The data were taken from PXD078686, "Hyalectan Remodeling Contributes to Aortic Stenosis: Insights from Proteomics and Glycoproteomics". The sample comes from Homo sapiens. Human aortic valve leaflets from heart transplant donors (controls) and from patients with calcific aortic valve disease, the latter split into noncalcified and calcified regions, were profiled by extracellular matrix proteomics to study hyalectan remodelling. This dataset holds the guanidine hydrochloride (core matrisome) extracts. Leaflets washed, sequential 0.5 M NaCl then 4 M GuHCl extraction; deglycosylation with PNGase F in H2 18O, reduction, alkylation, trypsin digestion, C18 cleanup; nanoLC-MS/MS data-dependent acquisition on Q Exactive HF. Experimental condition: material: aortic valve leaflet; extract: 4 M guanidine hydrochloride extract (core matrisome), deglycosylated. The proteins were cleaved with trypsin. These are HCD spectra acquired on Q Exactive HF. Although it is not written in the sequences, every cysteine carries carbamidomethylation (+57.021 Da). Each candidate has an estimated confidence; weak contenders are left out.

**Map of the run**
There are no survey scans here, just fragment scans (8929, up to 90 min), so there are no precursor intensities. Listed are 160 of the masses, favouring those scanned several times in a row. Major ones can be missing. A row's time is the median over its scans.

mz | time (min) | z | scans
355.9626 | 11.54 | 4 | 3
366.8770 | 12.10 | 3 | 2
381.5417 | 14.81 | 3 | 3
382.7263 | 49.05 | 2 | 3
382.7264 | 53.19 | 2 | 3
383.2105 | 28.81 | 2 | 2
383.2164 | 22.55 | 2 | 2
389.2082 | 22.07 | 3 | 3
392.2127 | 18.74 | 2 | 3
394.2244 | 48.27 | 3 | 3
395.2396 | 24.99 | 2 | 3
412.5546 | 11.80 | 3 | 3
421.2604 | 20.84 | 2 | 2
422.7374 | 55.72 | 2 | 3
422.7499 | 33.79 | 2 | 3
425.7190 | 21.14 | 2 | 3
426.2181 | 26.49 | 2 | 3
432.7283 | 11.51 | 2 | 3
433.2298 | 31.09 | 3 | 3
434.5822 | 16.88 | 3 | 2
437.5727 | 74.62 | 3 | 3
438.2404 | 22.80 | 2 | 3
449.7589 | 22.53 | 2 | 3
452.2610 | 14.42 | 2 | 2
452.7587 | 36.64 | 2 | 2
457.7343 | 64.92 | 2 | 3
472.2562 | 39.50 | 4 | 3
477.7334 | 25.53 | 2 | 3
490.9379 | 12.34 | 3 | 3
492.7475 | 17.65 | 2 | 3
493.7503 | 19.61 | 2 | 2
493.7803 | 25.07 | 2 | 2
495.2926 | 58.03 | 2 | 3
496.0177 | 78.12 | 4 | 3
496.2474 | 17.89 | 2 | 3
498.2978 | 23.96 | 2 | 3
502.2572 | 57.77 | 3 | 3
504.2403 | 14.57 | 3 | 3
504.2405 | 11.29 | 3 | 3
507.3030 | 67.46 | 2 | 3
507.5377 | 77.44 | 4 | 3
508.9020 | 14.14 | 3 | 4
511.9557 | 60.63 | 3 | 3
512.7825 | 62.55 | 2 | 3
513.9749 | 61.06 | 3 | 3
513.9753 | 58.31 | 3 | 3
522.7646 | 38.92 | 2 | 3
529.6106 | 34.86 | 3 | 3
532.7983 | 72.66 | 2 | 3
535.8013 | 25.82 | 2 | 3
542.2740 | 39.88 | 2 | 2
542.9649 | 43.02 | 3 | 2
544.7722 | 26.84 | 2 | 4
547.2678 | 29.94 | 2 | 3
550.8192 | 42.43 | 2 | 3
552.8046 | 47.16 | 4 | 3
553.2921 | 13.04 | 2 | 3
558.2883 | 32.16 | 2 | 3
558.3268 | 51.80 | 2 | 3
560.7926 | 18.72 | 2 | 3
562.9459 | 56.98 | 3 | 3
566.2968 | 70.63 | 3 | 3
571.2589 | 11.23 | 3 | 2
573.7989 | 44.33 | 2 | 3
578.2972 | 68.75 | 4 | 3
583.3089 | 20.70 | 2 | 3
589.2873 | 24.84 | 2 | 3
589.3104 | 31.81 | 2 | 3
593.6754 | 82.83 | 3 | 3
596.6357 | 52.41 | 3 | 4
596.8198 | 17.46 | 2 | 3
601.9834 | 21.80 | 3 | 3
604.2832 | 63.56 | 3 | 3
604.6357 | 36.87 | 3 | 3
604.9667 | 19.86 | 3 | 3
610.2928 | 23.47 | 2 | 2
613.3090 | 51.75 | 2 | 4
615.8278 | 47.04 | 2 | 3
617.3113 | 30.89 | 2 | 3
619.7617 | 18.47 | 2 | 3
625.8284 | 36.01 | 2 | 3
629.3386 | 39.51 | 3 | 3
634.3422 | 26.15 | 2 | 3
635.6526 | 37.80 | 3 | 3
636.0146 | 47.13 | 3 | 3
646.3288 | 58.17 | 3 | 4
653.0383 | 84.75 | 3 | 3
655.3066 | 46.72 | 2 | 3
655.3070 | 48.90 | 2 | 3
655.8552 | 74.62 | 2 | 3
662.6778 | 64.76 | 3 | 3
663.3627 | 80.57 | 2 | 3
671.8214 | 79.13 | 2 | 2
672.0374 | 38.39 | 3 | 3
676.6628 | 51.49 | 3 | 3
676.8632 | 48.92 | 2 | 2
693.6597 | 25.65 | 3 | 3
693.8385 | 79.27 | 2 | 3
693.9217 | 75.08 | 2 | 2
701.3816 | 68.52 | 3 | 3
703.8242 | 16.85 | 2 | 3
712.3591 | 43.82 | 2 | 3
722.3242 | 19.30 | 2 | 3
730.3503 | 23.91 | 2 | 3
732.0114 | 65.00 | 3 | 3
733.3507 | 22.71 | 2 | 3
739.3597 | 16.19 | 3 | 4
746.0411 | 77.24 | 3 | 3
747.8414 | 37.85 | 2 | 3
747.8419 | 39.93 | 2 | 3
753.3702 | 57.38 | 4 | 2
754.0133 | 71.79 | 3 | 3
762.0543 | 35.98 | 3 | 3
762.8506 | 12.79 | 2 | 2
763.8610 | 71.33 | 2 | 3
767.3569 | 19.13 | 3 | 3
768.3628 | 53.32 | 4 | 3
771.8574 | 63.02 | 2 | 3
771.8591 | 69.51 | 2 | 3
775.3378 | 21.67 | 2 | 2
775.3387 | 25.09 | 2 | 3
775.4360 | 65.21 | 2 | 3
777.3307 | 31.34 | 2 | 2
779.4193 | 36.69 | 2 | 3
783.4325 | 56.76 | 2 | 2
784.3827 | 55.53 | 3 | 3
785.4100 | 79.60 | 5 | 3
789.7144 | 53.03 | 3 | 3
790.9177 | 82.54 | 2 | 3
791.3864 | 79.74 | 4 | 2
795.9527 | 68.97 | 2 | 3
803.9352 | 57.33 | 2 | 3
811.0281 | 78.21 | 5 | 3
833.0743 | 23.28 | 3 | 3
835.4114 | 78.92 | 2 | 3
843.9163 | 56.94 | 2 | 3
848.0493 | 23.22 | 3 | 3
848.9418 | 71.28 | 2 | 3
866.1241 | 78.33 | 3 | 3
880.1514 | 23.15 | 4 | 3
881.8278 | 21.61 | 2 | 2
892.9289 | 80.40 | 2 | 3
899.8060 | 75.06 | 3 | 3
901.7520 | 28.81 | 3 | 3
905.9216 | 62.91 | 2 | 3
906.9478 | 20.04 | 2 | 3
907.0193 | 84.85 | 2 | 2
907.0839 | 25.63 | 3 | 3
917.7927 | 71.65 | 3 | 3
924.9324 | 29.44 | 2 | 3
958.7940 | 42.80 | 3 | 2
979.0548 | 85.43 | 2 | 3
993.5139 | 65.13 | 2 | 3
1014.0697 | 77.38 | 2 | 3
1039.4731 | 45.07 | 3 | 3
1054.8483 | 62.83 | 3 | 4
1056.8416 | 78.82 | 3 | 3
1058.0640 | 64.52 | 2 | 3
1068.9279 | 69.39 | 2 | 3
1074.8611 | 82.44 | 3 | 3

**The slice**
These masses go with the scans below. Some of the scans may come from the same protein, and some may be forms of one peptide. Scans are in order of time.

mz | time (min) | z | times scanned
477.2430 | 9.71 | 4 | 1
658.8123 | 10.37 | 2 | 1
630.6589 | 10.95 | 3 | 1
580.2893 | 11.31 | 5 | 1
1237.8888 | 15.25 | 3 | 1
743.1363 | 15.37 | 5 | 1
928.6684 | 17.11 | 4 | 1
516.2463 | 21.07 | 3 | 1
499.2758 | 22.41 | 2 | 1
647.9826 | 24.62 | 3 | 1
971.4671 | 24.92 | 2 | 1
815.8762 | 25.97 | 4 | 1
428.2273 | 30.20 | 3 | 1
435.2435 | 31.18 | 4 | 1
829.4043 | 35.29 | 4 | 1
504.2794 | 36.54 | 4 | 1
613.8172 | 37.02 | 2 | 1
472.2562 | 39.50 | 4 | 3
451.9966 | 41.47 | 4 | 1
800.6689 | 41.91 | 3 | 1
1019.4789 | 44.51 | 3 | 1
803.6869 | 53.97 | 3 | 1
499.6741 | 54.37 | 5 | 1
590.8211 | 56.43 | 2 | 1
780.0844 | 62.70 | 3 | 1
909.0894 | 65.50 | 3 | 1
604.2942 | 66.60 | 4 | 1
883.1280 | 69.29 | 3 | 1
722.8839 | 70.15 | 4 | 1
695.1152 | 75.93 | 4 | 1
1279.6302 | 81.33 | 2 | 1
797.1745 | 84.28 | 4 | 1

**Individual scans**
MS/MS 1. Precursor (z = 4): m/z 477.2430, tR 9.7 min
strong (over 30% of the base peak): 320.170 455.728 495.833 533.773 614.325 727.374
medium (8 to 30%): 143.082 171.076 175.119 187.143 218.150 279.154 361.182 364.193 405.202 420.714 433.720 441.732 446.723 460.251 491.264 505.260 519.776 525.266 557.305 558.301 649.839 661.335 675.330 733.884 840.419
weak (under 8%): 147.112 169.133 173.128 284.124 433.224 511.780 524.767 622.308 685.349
Candidates:
- RGPRGDP(ox)GTVGP(ox)P(ox)GPVGER [75%]
What each peak is: 175.119 -> y1 | 361.182 -> y3 | 460.251 -> y4 | 557.305 -> y5 | 279.154 -> y5++ | 614.325 -> y6 | 727.374 -> y7 | 364.193 -> y7++ | 840.419 -> y8 | 420.714 -> y8++ | 320.170 -> b6++ | 405.202 -> b8++ | 455.728 -> b9++ | 505.260 -> b10++ | 533.773 -> b11++ | 675.330 -> b14++ | 622.308 -> b6-NH3 | 446.723 -> b9-H2O++ | 524.767 -> b11-H2O++ | 143.082 -> internal P(ox)G-CO | 171.076 -> internal P(ox)G | 284.124 -> internal GP(ox)P(ox) | 525.266 -> b11-H2O++ isotope

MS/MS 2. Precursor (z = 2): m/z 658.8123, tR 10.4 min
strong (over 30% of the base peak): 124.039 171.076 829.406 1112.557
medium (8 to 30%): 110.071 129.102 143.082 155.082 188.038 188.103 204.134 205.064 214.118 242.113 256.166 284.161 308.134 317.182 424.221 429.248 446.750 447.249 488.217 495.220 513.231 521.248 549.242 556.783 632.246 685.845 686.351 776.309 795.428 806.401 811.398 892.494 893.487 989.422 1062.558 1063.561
Candidates:
- GM(ox)P(ox)GLP(ox)GP(ox)AGTP(ox)GK [40%]
What each peak is: 204.134 -> y2 | 317.182 -> y3 | 829.406 -> y9 | 1112.557 -> y12 | 556.783 -> y12++ | 205.064 -> b2 | 488.217 -> b5 | 129.102 -> y1-H2O | 811.398 -> y9-H2O | 424.221 -> b5-CH4SO | 242.113 -> internal GP(ox)A | 284.161 -> internal P(ox)GL | 513.231 -> internal P(ox)GP(ox)AGT

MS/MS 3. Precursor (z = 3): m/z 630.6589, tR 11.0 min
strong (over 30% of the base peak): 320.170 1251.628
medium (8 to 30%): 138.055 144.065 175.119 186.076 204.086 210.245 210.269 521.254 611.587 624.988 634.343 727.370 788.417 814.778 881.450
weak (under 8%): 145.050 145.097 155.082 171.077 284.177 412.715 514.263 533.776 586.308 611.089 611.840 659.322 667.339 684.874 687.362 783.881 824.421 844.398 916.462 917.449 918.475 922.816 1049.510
Candidates:
- RGPRGDP(ox)GTVGPP(ox)GPVGER [35%]
What each peak is: 175.119 -> y1 | 727.370 -> y7 | 824.421 -> y8 | 412.715 -> y8++ | 881.450 -> y9 | 1251.628 -> y13 | 320.170 -> b6++ | 533.776 -> b11++ | 667.339 -> b14++ | 1049.510 -> b11-NH3 | 624.988 -> prec-NH3+++ | 155.082 -> internal GP | 171.077 -> internal P(ox)G

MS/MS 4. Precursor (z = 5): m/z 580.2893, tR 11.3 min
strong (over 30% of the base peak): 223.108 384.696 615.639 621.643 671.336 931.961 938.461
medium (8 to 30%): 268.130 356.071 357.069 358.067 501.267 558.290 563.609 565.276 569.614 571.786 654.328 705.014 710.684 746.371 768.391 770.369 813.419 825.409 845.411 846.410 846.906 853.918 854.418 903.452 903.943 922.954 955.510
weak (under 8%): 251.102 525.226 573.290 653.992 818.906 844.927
Candidates: no reliable match

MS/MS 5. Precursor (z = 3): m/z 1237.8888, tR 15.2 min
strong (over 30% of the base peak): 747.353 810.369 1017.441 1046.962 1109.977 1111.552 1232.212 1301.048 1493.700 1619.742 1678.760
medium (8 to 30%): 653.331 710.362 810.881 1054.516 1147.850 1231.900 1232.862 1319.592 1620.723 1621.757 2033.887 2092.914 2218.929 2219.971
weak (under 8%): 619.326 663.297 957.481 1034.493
Candidates:
- VGDRGPAGPP(ox)GGP(ox)GDKGDP(ox)GEDGQP(ox)GPDGPP(ox)GPAGTTGQR [35%]
What each peak is: 619.326 -> y6 | 957.481 -> y10 | 1054.516 -> y11 | 1111.552 -> y12 | 1493.700 -> y16 | 747.353 -> y16++ | 1621.757 -> y17 | 1678.760 -> y18 | 2092.914 -> y22 | 1046.962 -> y22++ | 653.331 -> b7 | 710.362 -> b8 | 1034.493 -> b12 | 1319.592 -> b15 | 1619.742 -> b18 | 810.369 -> b18++ | 2033.887 -> b22 | 1017.441 -> b22++ | 2218.929 -> b24 | 1109.977 -> b24++ | 1301.048 -> b28++ | 1231.900 -> prec-H2O+++ | 1232.212 -> prec-NH3+++

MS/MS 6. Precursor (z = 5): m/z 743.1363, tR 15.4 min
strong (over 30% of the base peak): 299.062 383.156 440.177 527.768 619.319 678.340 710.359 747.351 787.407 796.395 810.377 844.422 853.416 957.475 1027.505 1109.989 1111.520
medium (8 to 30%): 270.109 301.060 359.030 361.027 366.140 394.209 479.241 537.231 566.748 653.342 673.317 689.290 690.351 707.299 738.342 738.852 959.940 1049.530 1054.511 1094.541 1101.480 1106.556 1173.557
Candidates:
- VGDRGPAGPP(ox)GGP(ox)GDKGDP(ox)GEDGQP(ox)GPDGPP(ox)GPAGTTGQR [30%]
What each peak is: 619.319 -> y6 | 690.351 -> y7 | 787.407 -> y8 | 394.209 -> y8++ | 844.422 -> y9 | 957.475 -> y10 | 479.241 -> y10++ | 1054.511 -> y11 | 527.768 -> y11++ | 747.351 -> y16++ | 653.342 -> b7 | 710.359 -> b8 | 810.377 -> b18++ | 959.940 -> b21++ | 1109.989 -> b24++ | 673.317 -> y7-NH3 | 1094.541 -> y12-NH3 | 738.342 -> y16-H2O++ | 738.852 -> y16-NH3++ | 1101.480 -> b24-NH3++ | 270.109 -> internal GPD | 383.156 -> internal P(ox)GPD | 440.177 -> internal P(ox)GPDG | 537.231 -> internal P(ox)GPDGP

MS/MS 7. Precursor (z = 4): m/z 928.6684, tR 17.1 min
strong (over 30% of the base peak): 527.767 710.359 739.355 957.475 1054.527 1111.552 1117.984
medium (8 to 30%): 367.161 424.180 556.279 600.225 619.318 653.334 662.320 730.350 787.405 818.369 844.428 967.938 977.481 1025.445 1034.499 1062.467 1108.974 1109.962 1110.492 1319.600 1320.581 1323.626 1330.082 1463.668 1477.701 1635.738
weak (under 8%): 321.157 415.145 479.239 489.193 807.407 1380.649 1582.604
Candidates: none found

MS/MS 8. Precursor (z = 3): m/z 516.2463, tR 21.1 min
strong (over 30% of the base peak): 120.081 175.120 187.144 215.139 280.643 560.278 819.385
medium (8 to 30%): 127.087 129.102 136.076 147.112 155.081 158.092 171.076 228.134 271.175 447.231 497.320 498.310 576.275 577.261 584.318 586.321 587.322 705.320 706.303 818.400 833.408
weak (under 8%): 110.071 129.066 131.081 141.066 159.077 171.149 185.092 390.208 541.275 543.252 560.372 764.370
Candidates:
- GTQGPP(ox)GATGFP(ox)GSAGR [35%]
What each peak is: 175.120 -> y1 | 390.208 -> y4 | 447.231 -> y5 | 560.278 -> y6 | 280.643 -> y6++ | 764.370 -> y8 | 159.077 -> b2 | 158.092 -> y1-NH3 | 543.252 -> y6-NH3 | 141.066 -> b2-H2O | 131.081 -> a2 | 127.087 -> internal GP-CO | 129.066 -> internal GA | 155.081 -> internal GP | 171.076 -> internal P(ox)G | 120.081 -> immonium F

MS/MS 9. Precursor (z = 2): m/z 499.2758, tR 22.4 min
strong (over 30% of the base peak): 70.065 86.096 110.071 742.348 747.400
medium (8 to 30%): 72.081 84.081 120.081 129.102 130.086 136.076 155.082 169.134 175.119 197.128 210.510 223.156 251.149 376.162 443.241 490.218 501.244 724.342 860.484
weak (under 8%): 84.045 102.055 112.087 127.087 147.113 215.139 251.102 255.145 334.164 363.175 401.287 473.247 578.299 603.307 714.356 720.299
Candidates:
- HLSSGDLLR [99%]
What each peak is: 175.119 -> y1 | 401.287 -> y3 | 747.400 -> y7 | 860.484 -> y8 | 251.149 -> b2 | 223.156 -> a2 | 86.096 -> immonium L/I | 110.071 -> immonium H | 112.087 -> immonium R-NH3

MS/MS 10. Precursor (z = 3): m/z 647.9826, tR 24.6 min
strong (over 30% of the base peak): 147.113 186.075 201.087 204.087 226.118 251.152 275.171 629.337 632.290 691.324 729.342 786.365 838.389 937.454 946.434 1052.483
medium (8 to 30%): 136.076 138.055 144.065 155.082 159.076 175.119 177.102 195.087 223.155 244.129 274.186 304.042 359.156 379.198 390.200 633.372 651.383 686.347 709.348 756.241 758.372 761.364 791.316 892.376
Candidates:
- GEP(ox)GPHGIQGPIGPP(ox)GEEGK [35%]
What each peak is: 147.113 -> y1 | 632.290 -> y6 | 729.342 -> y7 | 786.365 -> y8 | 761.364 -> b8 | 946.434 -> b10 | 159.076 -> a2

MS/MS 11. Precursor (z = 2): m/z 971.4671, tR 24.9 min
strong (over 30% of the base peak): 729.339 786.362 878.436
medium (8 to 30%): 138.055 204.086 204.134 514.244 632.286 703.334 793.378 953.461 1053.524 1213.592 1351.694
Candidates:
- GEP(ox)GPHGIQGPIGPP(ox)GEEGK [35%]
What each peak is: 204.134 -> y2 | 632.286 -> y6 | 729.339 -> y7 | 786.362 -> y8 | 1053.524 -> y11 | 1351.694 -> y14 | 878.436 -> y18++ | 1213.592 -> b13

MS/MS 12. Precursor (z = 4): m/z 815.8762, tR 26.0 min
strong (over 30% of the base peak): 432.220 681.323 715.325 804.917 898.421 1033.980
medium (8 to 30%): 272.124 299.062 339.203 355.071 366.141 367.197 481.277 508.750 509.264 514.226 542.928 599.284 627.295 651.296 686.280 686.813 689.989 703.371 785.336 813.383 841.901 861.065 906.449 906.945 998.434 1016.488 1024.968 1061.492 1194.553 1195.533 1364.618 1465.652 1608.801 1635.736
Candidates:
- GDP(ox)GPAGLP(ox)GSQGAP(ox)GTP(ox)GPVGAP(ox)GDAGQRGDP(ox)GSR [35%]
What each peak is: 432.220 -> y4 | 1016.488 -> y10 | 508.750 -> y10++ | 651.296 -> y13++ | 686.813 -> y14++ | 715.325 -> y15++ | 813.383 -> y17++ | 841.901 -> y18++ | 898.421 -> y19++ | 599.284 -> y19+++ | 1033.980 -> y22++ | 681.323 -> b8 | 1194.553 -> b14 | 1364.618 -> b16 | 1465.652 -> b17 | 1635.736 -> b19 | 1024.968 -> y22-H2O++ | 272.124 -> internal P(ox)GT | 339.203 -> internal PAGL | 367.197 -> internal P(ox)GPV | 514.226 -> internal P(ox)GSQGA

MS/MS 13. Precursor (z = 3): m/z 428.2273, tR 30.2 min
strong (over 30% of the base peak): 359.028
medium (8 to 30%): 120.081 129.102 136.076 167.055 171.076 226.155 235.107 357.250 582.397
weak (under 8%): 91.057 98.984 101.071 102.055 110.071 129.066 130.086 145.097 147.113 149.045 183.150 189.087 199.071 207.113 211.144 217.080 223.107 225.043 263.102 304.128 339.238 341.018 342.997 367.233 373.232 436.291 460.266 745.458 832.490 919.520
Candidates:
- TDFSSYPKPIK [99%]
What each peak is: 147.113 -> y1 | 357.250 -> y3 | 582.397 -> y5 | 745.458 -> y6 | 373.232 -> y6++ | 832.490 -> y7 | 919.520 -> y8 | 460.266 -> y8++ | 217.080 -> b2 | 129.102 -> y1-H2O | 130.086 -> y1-NH3 | 339.238 -> y3-H2O | 199.071 -> b2-H2O | 189.087 -> a2 | 436.291 -> internal PKPI | 120.081 -> immonium F | 136.076 -> immonium Y

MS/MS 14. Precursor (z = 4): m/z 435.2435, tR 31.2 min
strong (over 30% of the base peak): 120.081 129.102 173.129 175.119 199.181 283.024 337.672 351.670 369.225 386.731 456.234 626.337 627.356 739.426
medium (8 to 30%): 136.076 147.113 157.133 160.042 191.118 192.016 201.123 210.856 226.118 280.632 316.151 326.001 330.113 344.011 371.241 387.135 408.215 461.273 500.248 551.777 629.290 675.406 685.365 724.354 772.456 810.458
Candidates:
- IIAAHEVGHALGLGHSR [90%]
What each peak is: 175.119 -> y1 | 456.234 -> y4 | 626.337 -> y6 | 739.426 -> y7 | 810.458 -> y8 | 685.365 -> y13++ | 199.181 -> a2

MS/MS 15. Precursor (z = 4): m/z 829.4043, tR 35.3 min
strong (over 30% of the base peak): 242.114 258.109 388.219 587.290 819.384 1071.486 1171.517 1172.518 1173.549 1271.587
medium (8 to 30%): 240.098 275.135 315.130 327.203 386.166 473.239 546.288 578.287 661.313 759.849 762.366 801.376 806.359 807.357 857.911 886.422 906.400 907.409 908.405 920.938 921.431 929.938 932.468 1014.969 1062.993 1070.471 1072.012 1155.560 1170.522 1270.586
Candidates:
- GPEGPQGQRGETGPP(ox)GPVGSP(ox)GLP(ox)GAIGTDGTP(ox)GAK [30%]
What each peak is: 388.219 -> y4 | 546.288 -> y6 | 661.313 -> y7 | 762.366 -> y8 | 819.384 -> y9 | 932.468 -> y10 | 587.290 -> y13++ | 759.849 -> b16++ | 857.911 -> b18++ | 886.422 -> b19++ | 929.938 -> b20++ | 1014.969 -> b22++ | 801.376 -> y9-H2O | 1155.560 -> y13-H2O | 578.287 -> y13-H2O++ | 920.938 -> b20-H2O++ | 921.431 -> b20-NH3++ | 1062.993 -> b23-NH3++ | 240.098 -> internal GSP(ox)-H2O | 242.114 -> internal P(ox)GA | 258.109 -> internal GSP(ox) | 315.130 -> internal GSP(ox)G

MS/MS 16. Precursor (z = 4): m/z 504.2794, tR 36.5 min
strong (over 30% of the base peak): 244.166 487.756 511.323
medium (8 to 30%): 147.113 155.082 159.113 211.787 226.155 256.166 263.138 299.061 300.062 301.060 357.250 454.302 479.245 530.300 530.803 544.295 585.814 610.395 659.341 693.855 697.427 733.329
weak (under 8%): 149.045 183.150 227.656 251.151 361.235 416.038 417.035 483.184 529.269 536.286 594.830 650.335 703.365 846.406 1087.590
Candidates:
- KLHIN(deam)HNNLTESVGPLPK picked at isotope +2 [35%]
- KLHINHNN(deam)LTESVGPLPK picked at isotope +2 [25%]
- KLHINHN(deam)NLTESVGPLPK picked at isotope +2 [25%]
What each peak is (top candidate): 147.113 -> y1 | 244.166 -> y2 | 357.250 -> y3 | 454.302 -> y4 | 227.656 -> y4++ | 511.323 -> y5 | 256.166 -> y5++ | 610.395 -> y6 | 697.427 -> y7 | 226.155 -> y2-H2O | 361.235 -> b3-H2O | 155.082 -> internal GP | 251.151 -> internal LH

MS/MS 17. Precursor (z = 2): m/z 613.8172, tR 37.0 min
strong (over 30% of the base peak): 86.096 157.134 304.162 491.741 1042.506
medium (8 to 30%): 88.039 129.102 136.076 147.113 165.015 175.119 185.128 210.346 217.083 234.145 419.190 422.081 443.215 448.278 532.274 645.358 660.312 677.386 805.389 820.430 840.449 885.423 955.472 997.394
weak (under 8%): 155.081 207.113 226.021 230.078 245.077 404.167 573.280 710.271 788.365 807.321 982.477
Candidates:
- AISDYTQTLSK [99%]
What each peak is: 147.113 -> y1 | 234.145 -> y2 | 448.278 -> y4 | 677.386 -> y6 | 840.449 -> y7 | 955.472 -> y8 | 1042.506 -> y9 | 185.128 -> b2 | 129.102 -> y1-H2O | 157.134 -> a2 | 86.096 -> immonium L/I | 88.039 -> immonium D | 136.076 -> immonium Y

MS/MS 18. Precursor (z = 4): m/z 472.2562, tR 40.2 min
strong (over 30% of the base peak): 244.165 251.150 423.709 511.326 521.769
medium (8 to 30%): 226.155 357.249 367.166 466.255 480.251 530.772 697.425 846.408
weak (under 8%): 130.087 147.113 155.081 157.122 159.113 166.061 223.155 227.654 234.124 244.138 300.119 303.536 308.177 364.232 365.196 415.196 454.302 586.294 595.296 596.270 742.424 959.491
Candidates:
- LHINHNN(deam)LTESVGPLPK picked at isotope +2 [50%]
- LHINHN(deam)NLTESVGPLPK picked at isotope +2 [25%]
- LHIN(deam)HNNLTESVGPLPK picked at isotope +2 [15%]
What each peak is (top candidate): 147.113 -> y1 | 244.165 -> y2 | 357.249 -> y3 | 454.302 -> y4 | 227.654 -> y4++ | 511.326 -> y5 | 697.425 -> y7 | 251.150 -> b2 | 364.232 -> b3 | 365.196 -> b6++ | 130.087 -> y1-NH3 | 226.155 -> y2-H2O | 223.155 -> a2 | 155.081 -> internal GP

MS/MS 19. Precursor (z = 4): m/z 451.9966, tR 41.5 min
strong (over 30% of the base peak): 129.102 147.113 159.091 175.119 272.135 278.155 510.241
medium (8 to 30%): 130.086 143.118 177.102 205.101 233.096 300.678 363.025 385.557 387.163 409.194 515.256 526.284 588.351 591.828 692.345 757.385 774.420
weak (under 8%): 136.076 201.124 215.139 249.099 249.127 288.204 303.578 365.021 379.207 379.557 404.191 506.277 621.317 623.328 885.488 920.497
Candidates:
- RDDKIEKPSLLTMMK [99%]
What each peak is: 147.113 -> y1 | 278.155 -> y2 | 409.194 -> y3 | 205.101 -> y3++ | 510.241 -> y4 | 623.328 -> y5 | 920.497 -> y8 | 272.135 -> b2 | 387.163 -> b3 | 515.256 -> b4 | 757.385 -> b6 | 885.488 -> b7 | 591.828 -> b10++ | 129.102 -> y1-H2O | 130.086 -> y1-NH3 | 249.127 -> b4-H2O++ | 526.284 -> b9-H2O++ | 201.124 -> internal SL | 215.139 -> internal LT | 233.096 -> internal TM

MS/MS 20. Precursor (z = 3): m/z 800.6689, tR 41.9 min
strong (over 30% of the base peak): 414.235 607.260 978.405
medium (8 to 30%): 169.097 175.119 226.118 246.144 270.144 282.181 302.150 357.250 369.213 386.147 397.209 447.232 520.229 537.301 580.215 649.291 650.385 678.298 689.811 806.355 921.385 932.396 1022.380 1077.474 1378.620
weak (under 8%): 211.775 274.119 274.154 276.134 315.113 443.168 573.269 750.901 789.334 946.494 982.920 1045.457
Candidates:
- GSFQCGPCQPGFVGDQASGCQR [90%]
What each peak is: 175.119 -> y1 | 520.229 -> y4 | 607.260 -> y5 | 678.298 -> y6 | 806.355 -> y7 | 921.385 -> y8 | 978.405 -> y9 | 1077.474 -> y10 | 1378.620 -> y13 | 689.811 -> y13++ | 580.215 -> b5 | 1022.380 -> b9 | 789.334 -> y7-NH3 | 274.119 -> b3-H2O | 226.118 -> internal QP | 276.134 -> internal FQ | 302.150 -> internal PGF | 315.113 -> internal CGP | 386.147 -> internal PCQ | 443.168 -> internal QCGP | 573.269 -> internal PGFVGD

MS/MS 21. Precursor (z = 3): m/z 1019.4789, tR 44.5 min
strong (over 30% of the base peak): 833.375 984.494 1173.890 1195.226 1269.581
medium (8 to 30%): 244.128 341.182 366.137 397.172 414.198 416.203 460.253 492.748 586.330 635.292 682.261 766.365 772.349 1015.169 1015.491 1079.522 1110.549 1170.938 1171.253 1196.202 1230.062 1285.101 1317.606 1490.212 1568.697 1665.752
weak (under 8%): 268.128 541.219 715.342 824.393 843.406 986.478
Candidates:
- GPQGLQGQQGGAGPTGPP(ox)GEP(ox)GDP(ox)GPMGPIGSR [35%]
What each peak is: 586.330 -> y6 | 984.494 -> y10 | 492.748 -> y10++ | 1269.581 -> y13 | 635.292 -> y13++ | 1568.697 -> y16 | 1665.752 -> y17 | 833.375 -> y17++ | 1079.522 -> b12 | 1230.062 -> y27-NH3++ | 1317.606 -> b15-NH3 | 268.128 -> internal GPP(ox) | 397.172 -> internal PP(ox)GE

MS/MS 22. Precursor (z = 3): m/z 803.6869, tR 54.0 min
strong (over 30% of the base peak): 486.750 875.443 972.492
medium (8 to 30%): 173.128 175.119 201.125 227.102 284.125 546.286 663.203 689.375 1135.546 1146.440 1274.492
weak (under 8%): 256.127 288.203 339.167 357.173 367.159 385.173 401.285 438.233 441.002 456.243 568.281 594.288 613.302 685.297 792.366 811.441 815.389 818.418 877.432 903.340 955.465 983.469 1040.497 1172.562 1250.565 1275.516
Candidates:
- GAPEGTVCGSDGADYPGECQLLR [90%]
What each peak is: 175.119 -> y1 | 288.203 -> y2 | 401.285 -> y3 | 689.375 -> y5 | 818.418 -> y6 | 875.443 -> y7 | 972.492 -> y8 | 486.750 -> y8++ | 1135.546 -> y9 | 568.281 -> y9++ | 1274.492 -> b14 | 955.465 -> y8-NH3 | 594.288 -> b7-H2O | 173.128 -> internal TV-CO | 201.125 -> internal TV | 227.102 -> internal PE | 284.125 -> internal PEG | 385.173 -> internal PEGT | 685.297 -> internal PGECQL

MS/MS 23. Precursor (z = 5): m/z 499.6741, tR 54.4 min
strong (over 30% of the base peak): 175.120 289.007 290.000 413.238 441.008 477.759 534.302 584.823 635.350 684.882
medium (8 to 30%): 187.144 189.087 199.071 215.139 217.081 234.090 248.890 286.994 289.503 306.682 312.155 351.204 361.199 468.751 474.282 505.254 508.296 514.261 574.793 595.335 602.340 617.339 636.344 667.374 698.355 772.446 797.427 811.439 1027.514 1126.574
Candidates:
- DTLTSRPAQGVVTTLENVSPPRR [90%]
What each peak is: 175.120 -> y1 | 306.682 -> y5++ | 413.238 -> y7++ | 477.759 -> y8++ | 534.302 -> y9++ | 584.823 -> y10++ | 635.350 -> y11++ | 684.882 -> y12++ | 217.081 -> b2 | 1027.514 -> b10 | 514.261 -> b10++ | 1126.574 -> b11 | 508.296 -> y4-NH3 | 595.335 -> y5-NH3 | 468.751 -> y8-H2O++ | 199.071 -> b2-H2O | 312.155 -> b3-H2O | 505.254 -> b10-H2O++ | 189.087 -> a2 | 187.144 -> internal TL-CO | 215.139 -> internal TL

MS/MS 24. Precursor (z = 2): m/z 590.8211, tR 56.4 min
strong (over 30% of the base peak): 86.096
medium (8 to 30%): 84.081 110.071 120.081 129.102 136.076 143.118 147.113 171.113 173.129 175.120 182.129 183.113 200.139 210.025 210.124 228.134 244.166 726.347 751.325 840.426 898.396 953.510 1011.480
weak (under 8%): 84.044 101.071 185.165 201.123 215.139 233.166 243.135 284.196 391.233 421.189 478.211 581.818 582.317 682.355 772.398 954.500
Candidates:
- QVIGTGSFFPK [99%]
What each peak is: 147.113 -> y1 | 244.166 -> y2 | 391.233 -> y3 | 682.355 -> y6 | 840.426 -> y8 | 953.510 -> y9 | 228.134 -> b2 | 129.102 -> y1-H2O | 210.124 -> b2-H2O | 772.398 -> b8-H2O | 101.071 -> a1 | 200.139 -> a2 | 581.818 -> prec-H2O++ | 143.118 -> internal IG-CO | 171.113 -> internal IG | 84.044 -> immonium Q-NH3 | 84.081 -> immonium K-NH3 | 86.096 -> immonium L/I | 120.081 -> immonium F | 582.317 -> prec-H2O++ isotope

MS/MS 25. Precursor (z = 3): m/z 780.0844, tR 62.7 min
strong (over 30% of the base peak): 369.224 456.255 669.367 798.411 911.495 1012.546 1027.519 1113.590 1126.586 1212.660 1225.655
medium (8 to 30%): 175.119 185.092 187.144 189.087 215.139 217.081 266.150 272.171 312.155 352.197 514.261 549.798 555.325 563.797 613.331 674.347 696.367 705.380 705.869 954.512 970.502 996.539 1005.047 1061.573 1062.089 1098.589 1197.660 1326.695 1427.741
Compared with scan 23, the neutral mass is about 156.10 Da lighter. The peaks in common include that scan's b2, b10, b10++, b11 and y1.
Candidates:
- DTLTSRPAQGVVTTLENVSPPR [99%]
What each peak is: 175.119 -> y1 | 272.171 -> y2 | 369.224 -> y3 | 456.255 -> y4 | 555.325 -> y5 | 669.367 -> y6 | 798.411 -> y7 | 911.495 -> y8 | 1012.546 -> y9 | 1113.590 -> y10 | 1212.660 -> y11 | 954.512 -> y18++ | 1005.047 -> y19++ | 217.081 -> b2 | 674.347 -> b6 | 970.502 -> b9 | 1027.519 -> b10 | 514.261 -> b10++ | 1126.586 -> b11 | 563.797 -> b11++ | 1225.655 -> b12 | 613.331 -> b12++ | 1326.695 -> b13 | 1427.741 -> b14 | 352.197 -> y3-NH3 | 996.539 -> y19-NH3++ | 312.155 -> b3-H2O | 705.380 -> b14-H2O++ | 705.869 -> b14-NH3++ | 189.087 -> a2 | 1098.589 -> a11 | 1197.660 -> a12 | 185.092 -> internal SP | 187.144 -> internal TL-CO | 215.139 -> internal TL

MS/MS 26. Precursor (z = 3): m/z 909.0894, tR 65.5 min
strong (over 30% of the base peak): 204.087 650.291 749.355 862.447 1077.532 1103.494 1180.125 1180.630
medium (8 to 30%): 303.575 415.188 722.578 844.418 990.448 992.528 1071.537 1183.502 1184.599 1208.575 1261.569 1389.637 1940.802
Candidates:
- SDDSSRNEVISAQQMSQIVSCEVR [90%]
What each peak is: 650.291 -> y5 | 749.355 -> y6 | 862.447 -> y7 | 1077.532 -> y9 | 1208.575 -> y10 | 1103.494 -> b10 | 1261.569 -> b12 | 1389.637 -> b13

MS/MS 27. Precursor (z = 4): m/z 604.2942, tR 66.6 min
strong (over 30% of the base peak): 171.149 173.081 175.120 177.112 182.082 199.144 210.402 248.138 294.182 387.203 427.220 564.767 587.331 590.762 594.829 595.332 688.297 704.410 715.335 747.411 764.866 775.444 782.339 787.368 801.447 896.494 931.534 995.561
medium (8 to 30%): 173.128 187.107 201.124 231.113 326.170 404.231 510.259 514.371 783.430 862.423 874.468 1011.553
Candidates:
- TPEVTCVVVDVSHEDPEVQFK [90%]
What each peak is: 294.182 -> y2 | 747.411 -> y6 | 862.423 -> y7 | 564.767 -> y9++ | 715.335 -> y12++ | 764.866 -> y13++ | 427.220 -> b4 | 688.297 -> b6 | 787.368 -> b7 | 404.231 -> y3-H2O | 510.259 -> b5-H2O | 326.170 -> internal PEV

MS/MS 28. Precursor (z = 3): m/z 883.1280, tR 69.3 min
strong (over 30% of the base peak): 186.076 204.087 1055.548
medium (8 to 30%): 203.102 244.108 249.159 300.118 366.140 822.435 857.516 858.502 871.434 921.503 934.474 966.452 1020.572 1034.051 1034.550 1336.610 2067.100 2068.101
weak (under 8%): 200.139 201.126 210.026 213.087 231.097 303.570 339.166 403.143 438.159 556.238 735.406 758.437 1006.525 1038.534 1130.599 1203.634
Candidates:
- TGPMKEINLAPDSSSVVVSGLM(ox)VATK [60%]
What each peak is: 735.406 -> y7 | 822.435 -> y8 | 921.503 -> y9 | 1020.572 -> y10 | 871.434 -> b8 | 1055.548 -> b10 | 201.126 -> y4-NH3++ | 758.437 -> y8-CH4SO | 1038.534 -> b10-NH3 | 300.118 -> internal PDS

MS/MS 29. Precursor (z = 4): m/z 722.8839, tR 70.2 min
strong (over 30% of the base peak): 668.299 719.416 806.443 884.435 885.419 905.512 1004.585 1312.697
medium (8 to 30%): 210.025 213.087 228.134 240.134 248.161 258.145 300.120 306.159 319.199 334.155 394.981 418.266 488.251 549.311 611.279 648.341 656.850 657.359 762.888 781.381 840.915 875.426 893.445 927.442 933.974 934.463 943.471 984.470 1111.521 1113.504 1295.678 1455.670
Candidates:
- EKTGPMKEINLAPDSSSVVVSGLMVATK [90%]
What each peak is: 248.161 -> y2 | 319.199 -> y3 | 418.266 -> y4 | 549.311 -> y5 | 719.416 -> y7 | 806.443 -> y8 | 905.512 -> y9 | 1004.585 -> y10 | 258.145 -> b2 | 1312.697 -> b12 | 656.850 -> b12++ | 762.888 -> b14++ | 893.445 -> b17++ | 240.134 -> b2-H2O | 1295.678 -> b12-NH3 | 648.341 -> b12-NH3++ | 840.915 -> b16-H2O++ | 933.974 -> b18-H2O++ | 934.463 -> b18-NH3++ | 213.087 -> internal PD | 228.134 -> internal IN | 300.120 -> internal PDS

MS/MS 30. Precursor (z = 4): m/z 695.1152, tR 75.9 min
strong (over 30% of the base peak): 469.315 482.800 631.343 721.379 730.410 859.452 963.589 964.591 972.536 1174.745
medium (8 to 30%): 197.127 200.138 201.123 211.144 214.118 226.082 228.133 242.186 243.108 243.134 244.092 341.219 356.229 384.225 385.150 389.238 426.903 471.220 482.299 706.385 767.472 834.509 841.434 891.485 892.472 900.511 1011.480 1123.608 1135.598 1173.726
Candidates:
- LKNIPTVNENLENYYLEVNQLEK [90%]
What each peak is: 389.238 -> y3 | 631.343 -> y5 | 730.410 -> y6 | 859.452 -> y7 | 972.536 -> y8 | 1135.598 -> y9 | 242.186 -> b2 | 356.229 -> b3 | 469.315 -> b4 | 1123.608 -> b10 | 841.434 -> y7-H2O | 471.220 -> internal NENL

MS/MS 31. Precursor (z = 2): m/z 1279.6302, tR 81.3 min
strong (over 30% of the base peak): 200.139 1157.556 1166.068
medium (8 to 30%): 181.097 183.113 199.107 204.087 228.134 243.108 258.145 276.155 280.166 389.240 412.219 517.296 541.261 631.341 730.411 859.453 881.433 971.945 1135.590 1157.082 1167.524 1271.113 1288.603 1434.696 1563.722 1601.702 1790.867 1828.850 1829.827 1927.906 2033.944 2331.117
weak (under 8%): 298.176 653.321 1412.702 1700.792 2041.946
Compared with scan 30, this peptide measures about 219.19 Da lighter. Shared peaks include scan 30's y3, y5, y6, y7 and y9.
Candidates:
- NIPTVNENLENYYLEVNQLEK with a sodium ion in place of a proton (+21.982 Da); the site is not settled [90%]
What each peak is: 276.155 -> y2 | 389.240 -> y3 | 517.296 -> y4 | 631.341 -> y5 | 730.411 -> y6 | 859.453 -> y7 | 1135.590 -> y9 | 1412.702 -> y11 | 1563.722 -> y12 | 1790.867 -> y14 | 2033.944 -> y16 | 2331.117 -> y19 | 1166.068 -> y19++ | 228.134 -> b2 | 1828.850 -> b15 | 1927.906 -> b16 | 2041.946 -> b17 | 258.145 -> y2-H2O | 1157.556 -> y19-NH3++ | 200.139 -> a2 | 1271.113 -> prec-NH3++ | 181.097 -> internal PT-H2O | 199.107 -> internal PT | 243.108 -> internal NQ | 280.166 -> internal PTV-H2O | 298.176 -> internal PTV | 412.219 -> internal PTVN | 541.261 -> internal PTVNE

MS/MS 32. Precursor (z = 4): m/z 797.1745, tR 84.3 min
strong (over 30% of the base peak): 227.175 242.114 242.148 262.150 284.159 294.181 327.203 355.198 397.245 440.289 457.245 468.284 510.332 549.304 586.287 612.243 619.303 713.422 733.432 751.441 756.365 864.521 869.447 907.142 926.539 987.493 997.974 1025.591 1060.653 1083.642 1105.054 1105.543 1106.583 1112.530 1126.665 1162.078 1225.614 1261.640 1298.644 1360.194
Candidates:
- LPSGLPVSLLTLYLDNNKISNIPDEYFK with a sodium ion in place of a proton (+21.982 Da); the site is not settled [40%]
What each peak is: 294.181 -> y2 | 457.245 -> y3 | 586.287 -> y4 | 1112.530 -> y9 | 1225.614 -> y10 | 997.974 -> y16++ | 1105.054 -> y18++ | 1261.640 -> y21++ | 355.198 -> b4 | 468.284 -> b5 | 751.441 -> b8 | 864.521 -> b9 | 733.432 -> b8-H2O | 1060.653 -> b11-H2O | 327.203 -> a4 | 440.289 -> a5 | 242.114 -> internal PSG | 284.159 -> internal PVS | 397.245 -> internal LPVS | 510.332 -> internal PVSLL

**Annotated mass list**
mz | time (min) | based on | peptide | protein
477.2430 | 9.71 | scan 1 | RGPRGDP(ox)GTVGP(ox)P(ox)GPVGER (uncertain) | COL5A2, if the peptide is right
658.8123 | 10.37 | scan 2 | GM(ox)P(ox)GLP(ox)GP(ox)AGTP(ox)GK (only a guess) | COL5A2, if the peptide is right
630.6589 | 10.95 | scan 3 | RGPRGDP(ox)GTVGPP(ox)GPVGER (only a guess) | COL5A2, if the peptide is right
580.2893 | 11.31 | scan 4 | not assigned | -
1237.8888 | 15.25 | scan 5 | VGDRGPAGPP(ox)GGP(ox)GDKGDP(ox)GEDGQP(ox)GPDGPP(ox)GPAGTTGQR (only a guess) | COL5A2, if the peptide is right
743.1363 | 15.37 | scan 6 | VGDRGPAGPP(ox)GGP(ox)GDKGDP(ox)GEDGQP(ox)GPDGPP(ox)GPAGTTGQR (only a guess) | COL5A2, if the peptide is right
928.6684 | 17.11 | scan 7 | not assigned | -
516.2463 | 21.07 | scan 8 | GTQGPP(ox)GATGFP(ox)GSAGR (only a guess) | COL5A2, if the peptide is right
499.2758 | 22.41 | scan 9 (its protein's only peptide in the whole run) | HLSSGDLLR | AK3 (rests on one peptide)
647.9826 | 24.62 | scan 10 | GEP(ox)GPHGIQGPIGPP(ox)GEEGK (only a guess) | COL5A2, if the peptide is right
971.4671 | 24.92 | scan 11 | GEP(ox)GPHGIQGPIGPP(ox)GEEGK (only a guess) | COL5A2, if the peptide is right
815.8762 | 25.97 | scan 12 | GDP(ox)GPAGLP(ox)GSQGAP(ox)GTP(ox)GPVGAP(ox)GDAGQRGDP(ox)GSR (only a guess) | COL5A2, if the peptide is right
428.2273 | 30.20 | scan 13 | TDFSSYPKPIK | MMP19
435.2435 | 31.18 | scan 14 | IIAAHEVGHALGLGHSR | MMP19
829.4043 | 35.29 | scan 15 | GPEGPQGQRGETGPP(ox)GPVGSP(ox)GLP(ox)GAIGTDGTP(ox)GAK (only a guess) | COL5A2, if the peptide is right
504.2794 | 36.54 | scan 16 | KLHIN(deam)HNNLTESVGPLPK picked at isotope +2 (uncertain) | LUM
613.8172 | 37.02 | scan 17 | AISDYTQTLSK | HS3ST3A1 (or a close relative)
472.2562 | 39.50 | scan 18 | LHINHNN(deam)LTESVGPLPK picked at isotope +2 (uncertain) | LUM
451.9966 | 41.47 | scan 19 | RDDKIEKPSLLTMMK | S100A7
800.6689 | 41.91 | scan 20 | GSFQCGPCQPGFVGDQASGCQR | COMP
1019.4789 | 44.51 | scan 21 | GPQGLQGQQGGAGPTGPP(ox)GEP(ox)GDP(ox)GPMGPIGSR (only a guess) | COL5A2, if the peptide is right
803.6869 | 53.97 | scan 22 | GAPEGTVCGSDGADYPGECQLLR | AGRN
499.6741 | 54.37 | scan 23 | DTLTSRPAQGVVTTLENVSPPRR | FN1
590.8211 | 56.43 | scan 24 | QVIGTGSFFPK | FHL1
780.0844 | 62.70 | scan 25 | DTLTSRPAQGVVTTLENVSPPR | FN1
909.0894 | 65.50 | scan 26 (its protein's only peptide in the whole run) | SDDSSRNEVISAQQMSQIVSCEVR | CRISPLD1 (rests on one peptide)
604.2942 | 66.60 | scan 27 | TPEVTCVVVDVSHEDPEVQFK | IGHG3
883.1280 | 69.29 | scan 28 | TGPMKEINLAPDSSSVVVSGLM(ox)VATK (uncertain) | FN1, if the peptide is right
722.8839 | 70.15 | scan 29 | EKTGPMKEINLAPDSSSVVVSGLMVATK | FN1
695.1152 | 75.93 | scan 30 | LKNIPTVNENLENYYLEVNQLEK | LUM
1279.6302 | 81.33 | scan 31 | NIPTVNENLENYYLEVNQLEK + a sodium ion in place of a proton (+21.982 Da) (site open) | LUM
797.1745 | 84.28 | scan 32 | LPSGLPVSLLTLYLDNNKISNIPDEYFK + a sodium ion in place of a proton (+21.982 Da) (site open) (only a guess) | LUM, if the peptide is right

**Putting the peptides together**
- Scans 13 and 14: 2 peptides of Matrix metalloproteinase-19 (MMP19, Q99542). These scans cover residues 208-224 and 409-419 of its 508 residues.
- Scans 16, 18, 30 and 31: 4 peptides of Lumican (LUM, P51884). These scans cover residues 120-137 and 266-288 of its 338 residues. Scan 32 may belong here too.
- Scans 23, 25 and 29: 3 peptides of Fibronectin (FN1, P02751). These scans cover residues 1851-1878 and 1888-1910 of its 2477 residues. Scan 28 may belong here too.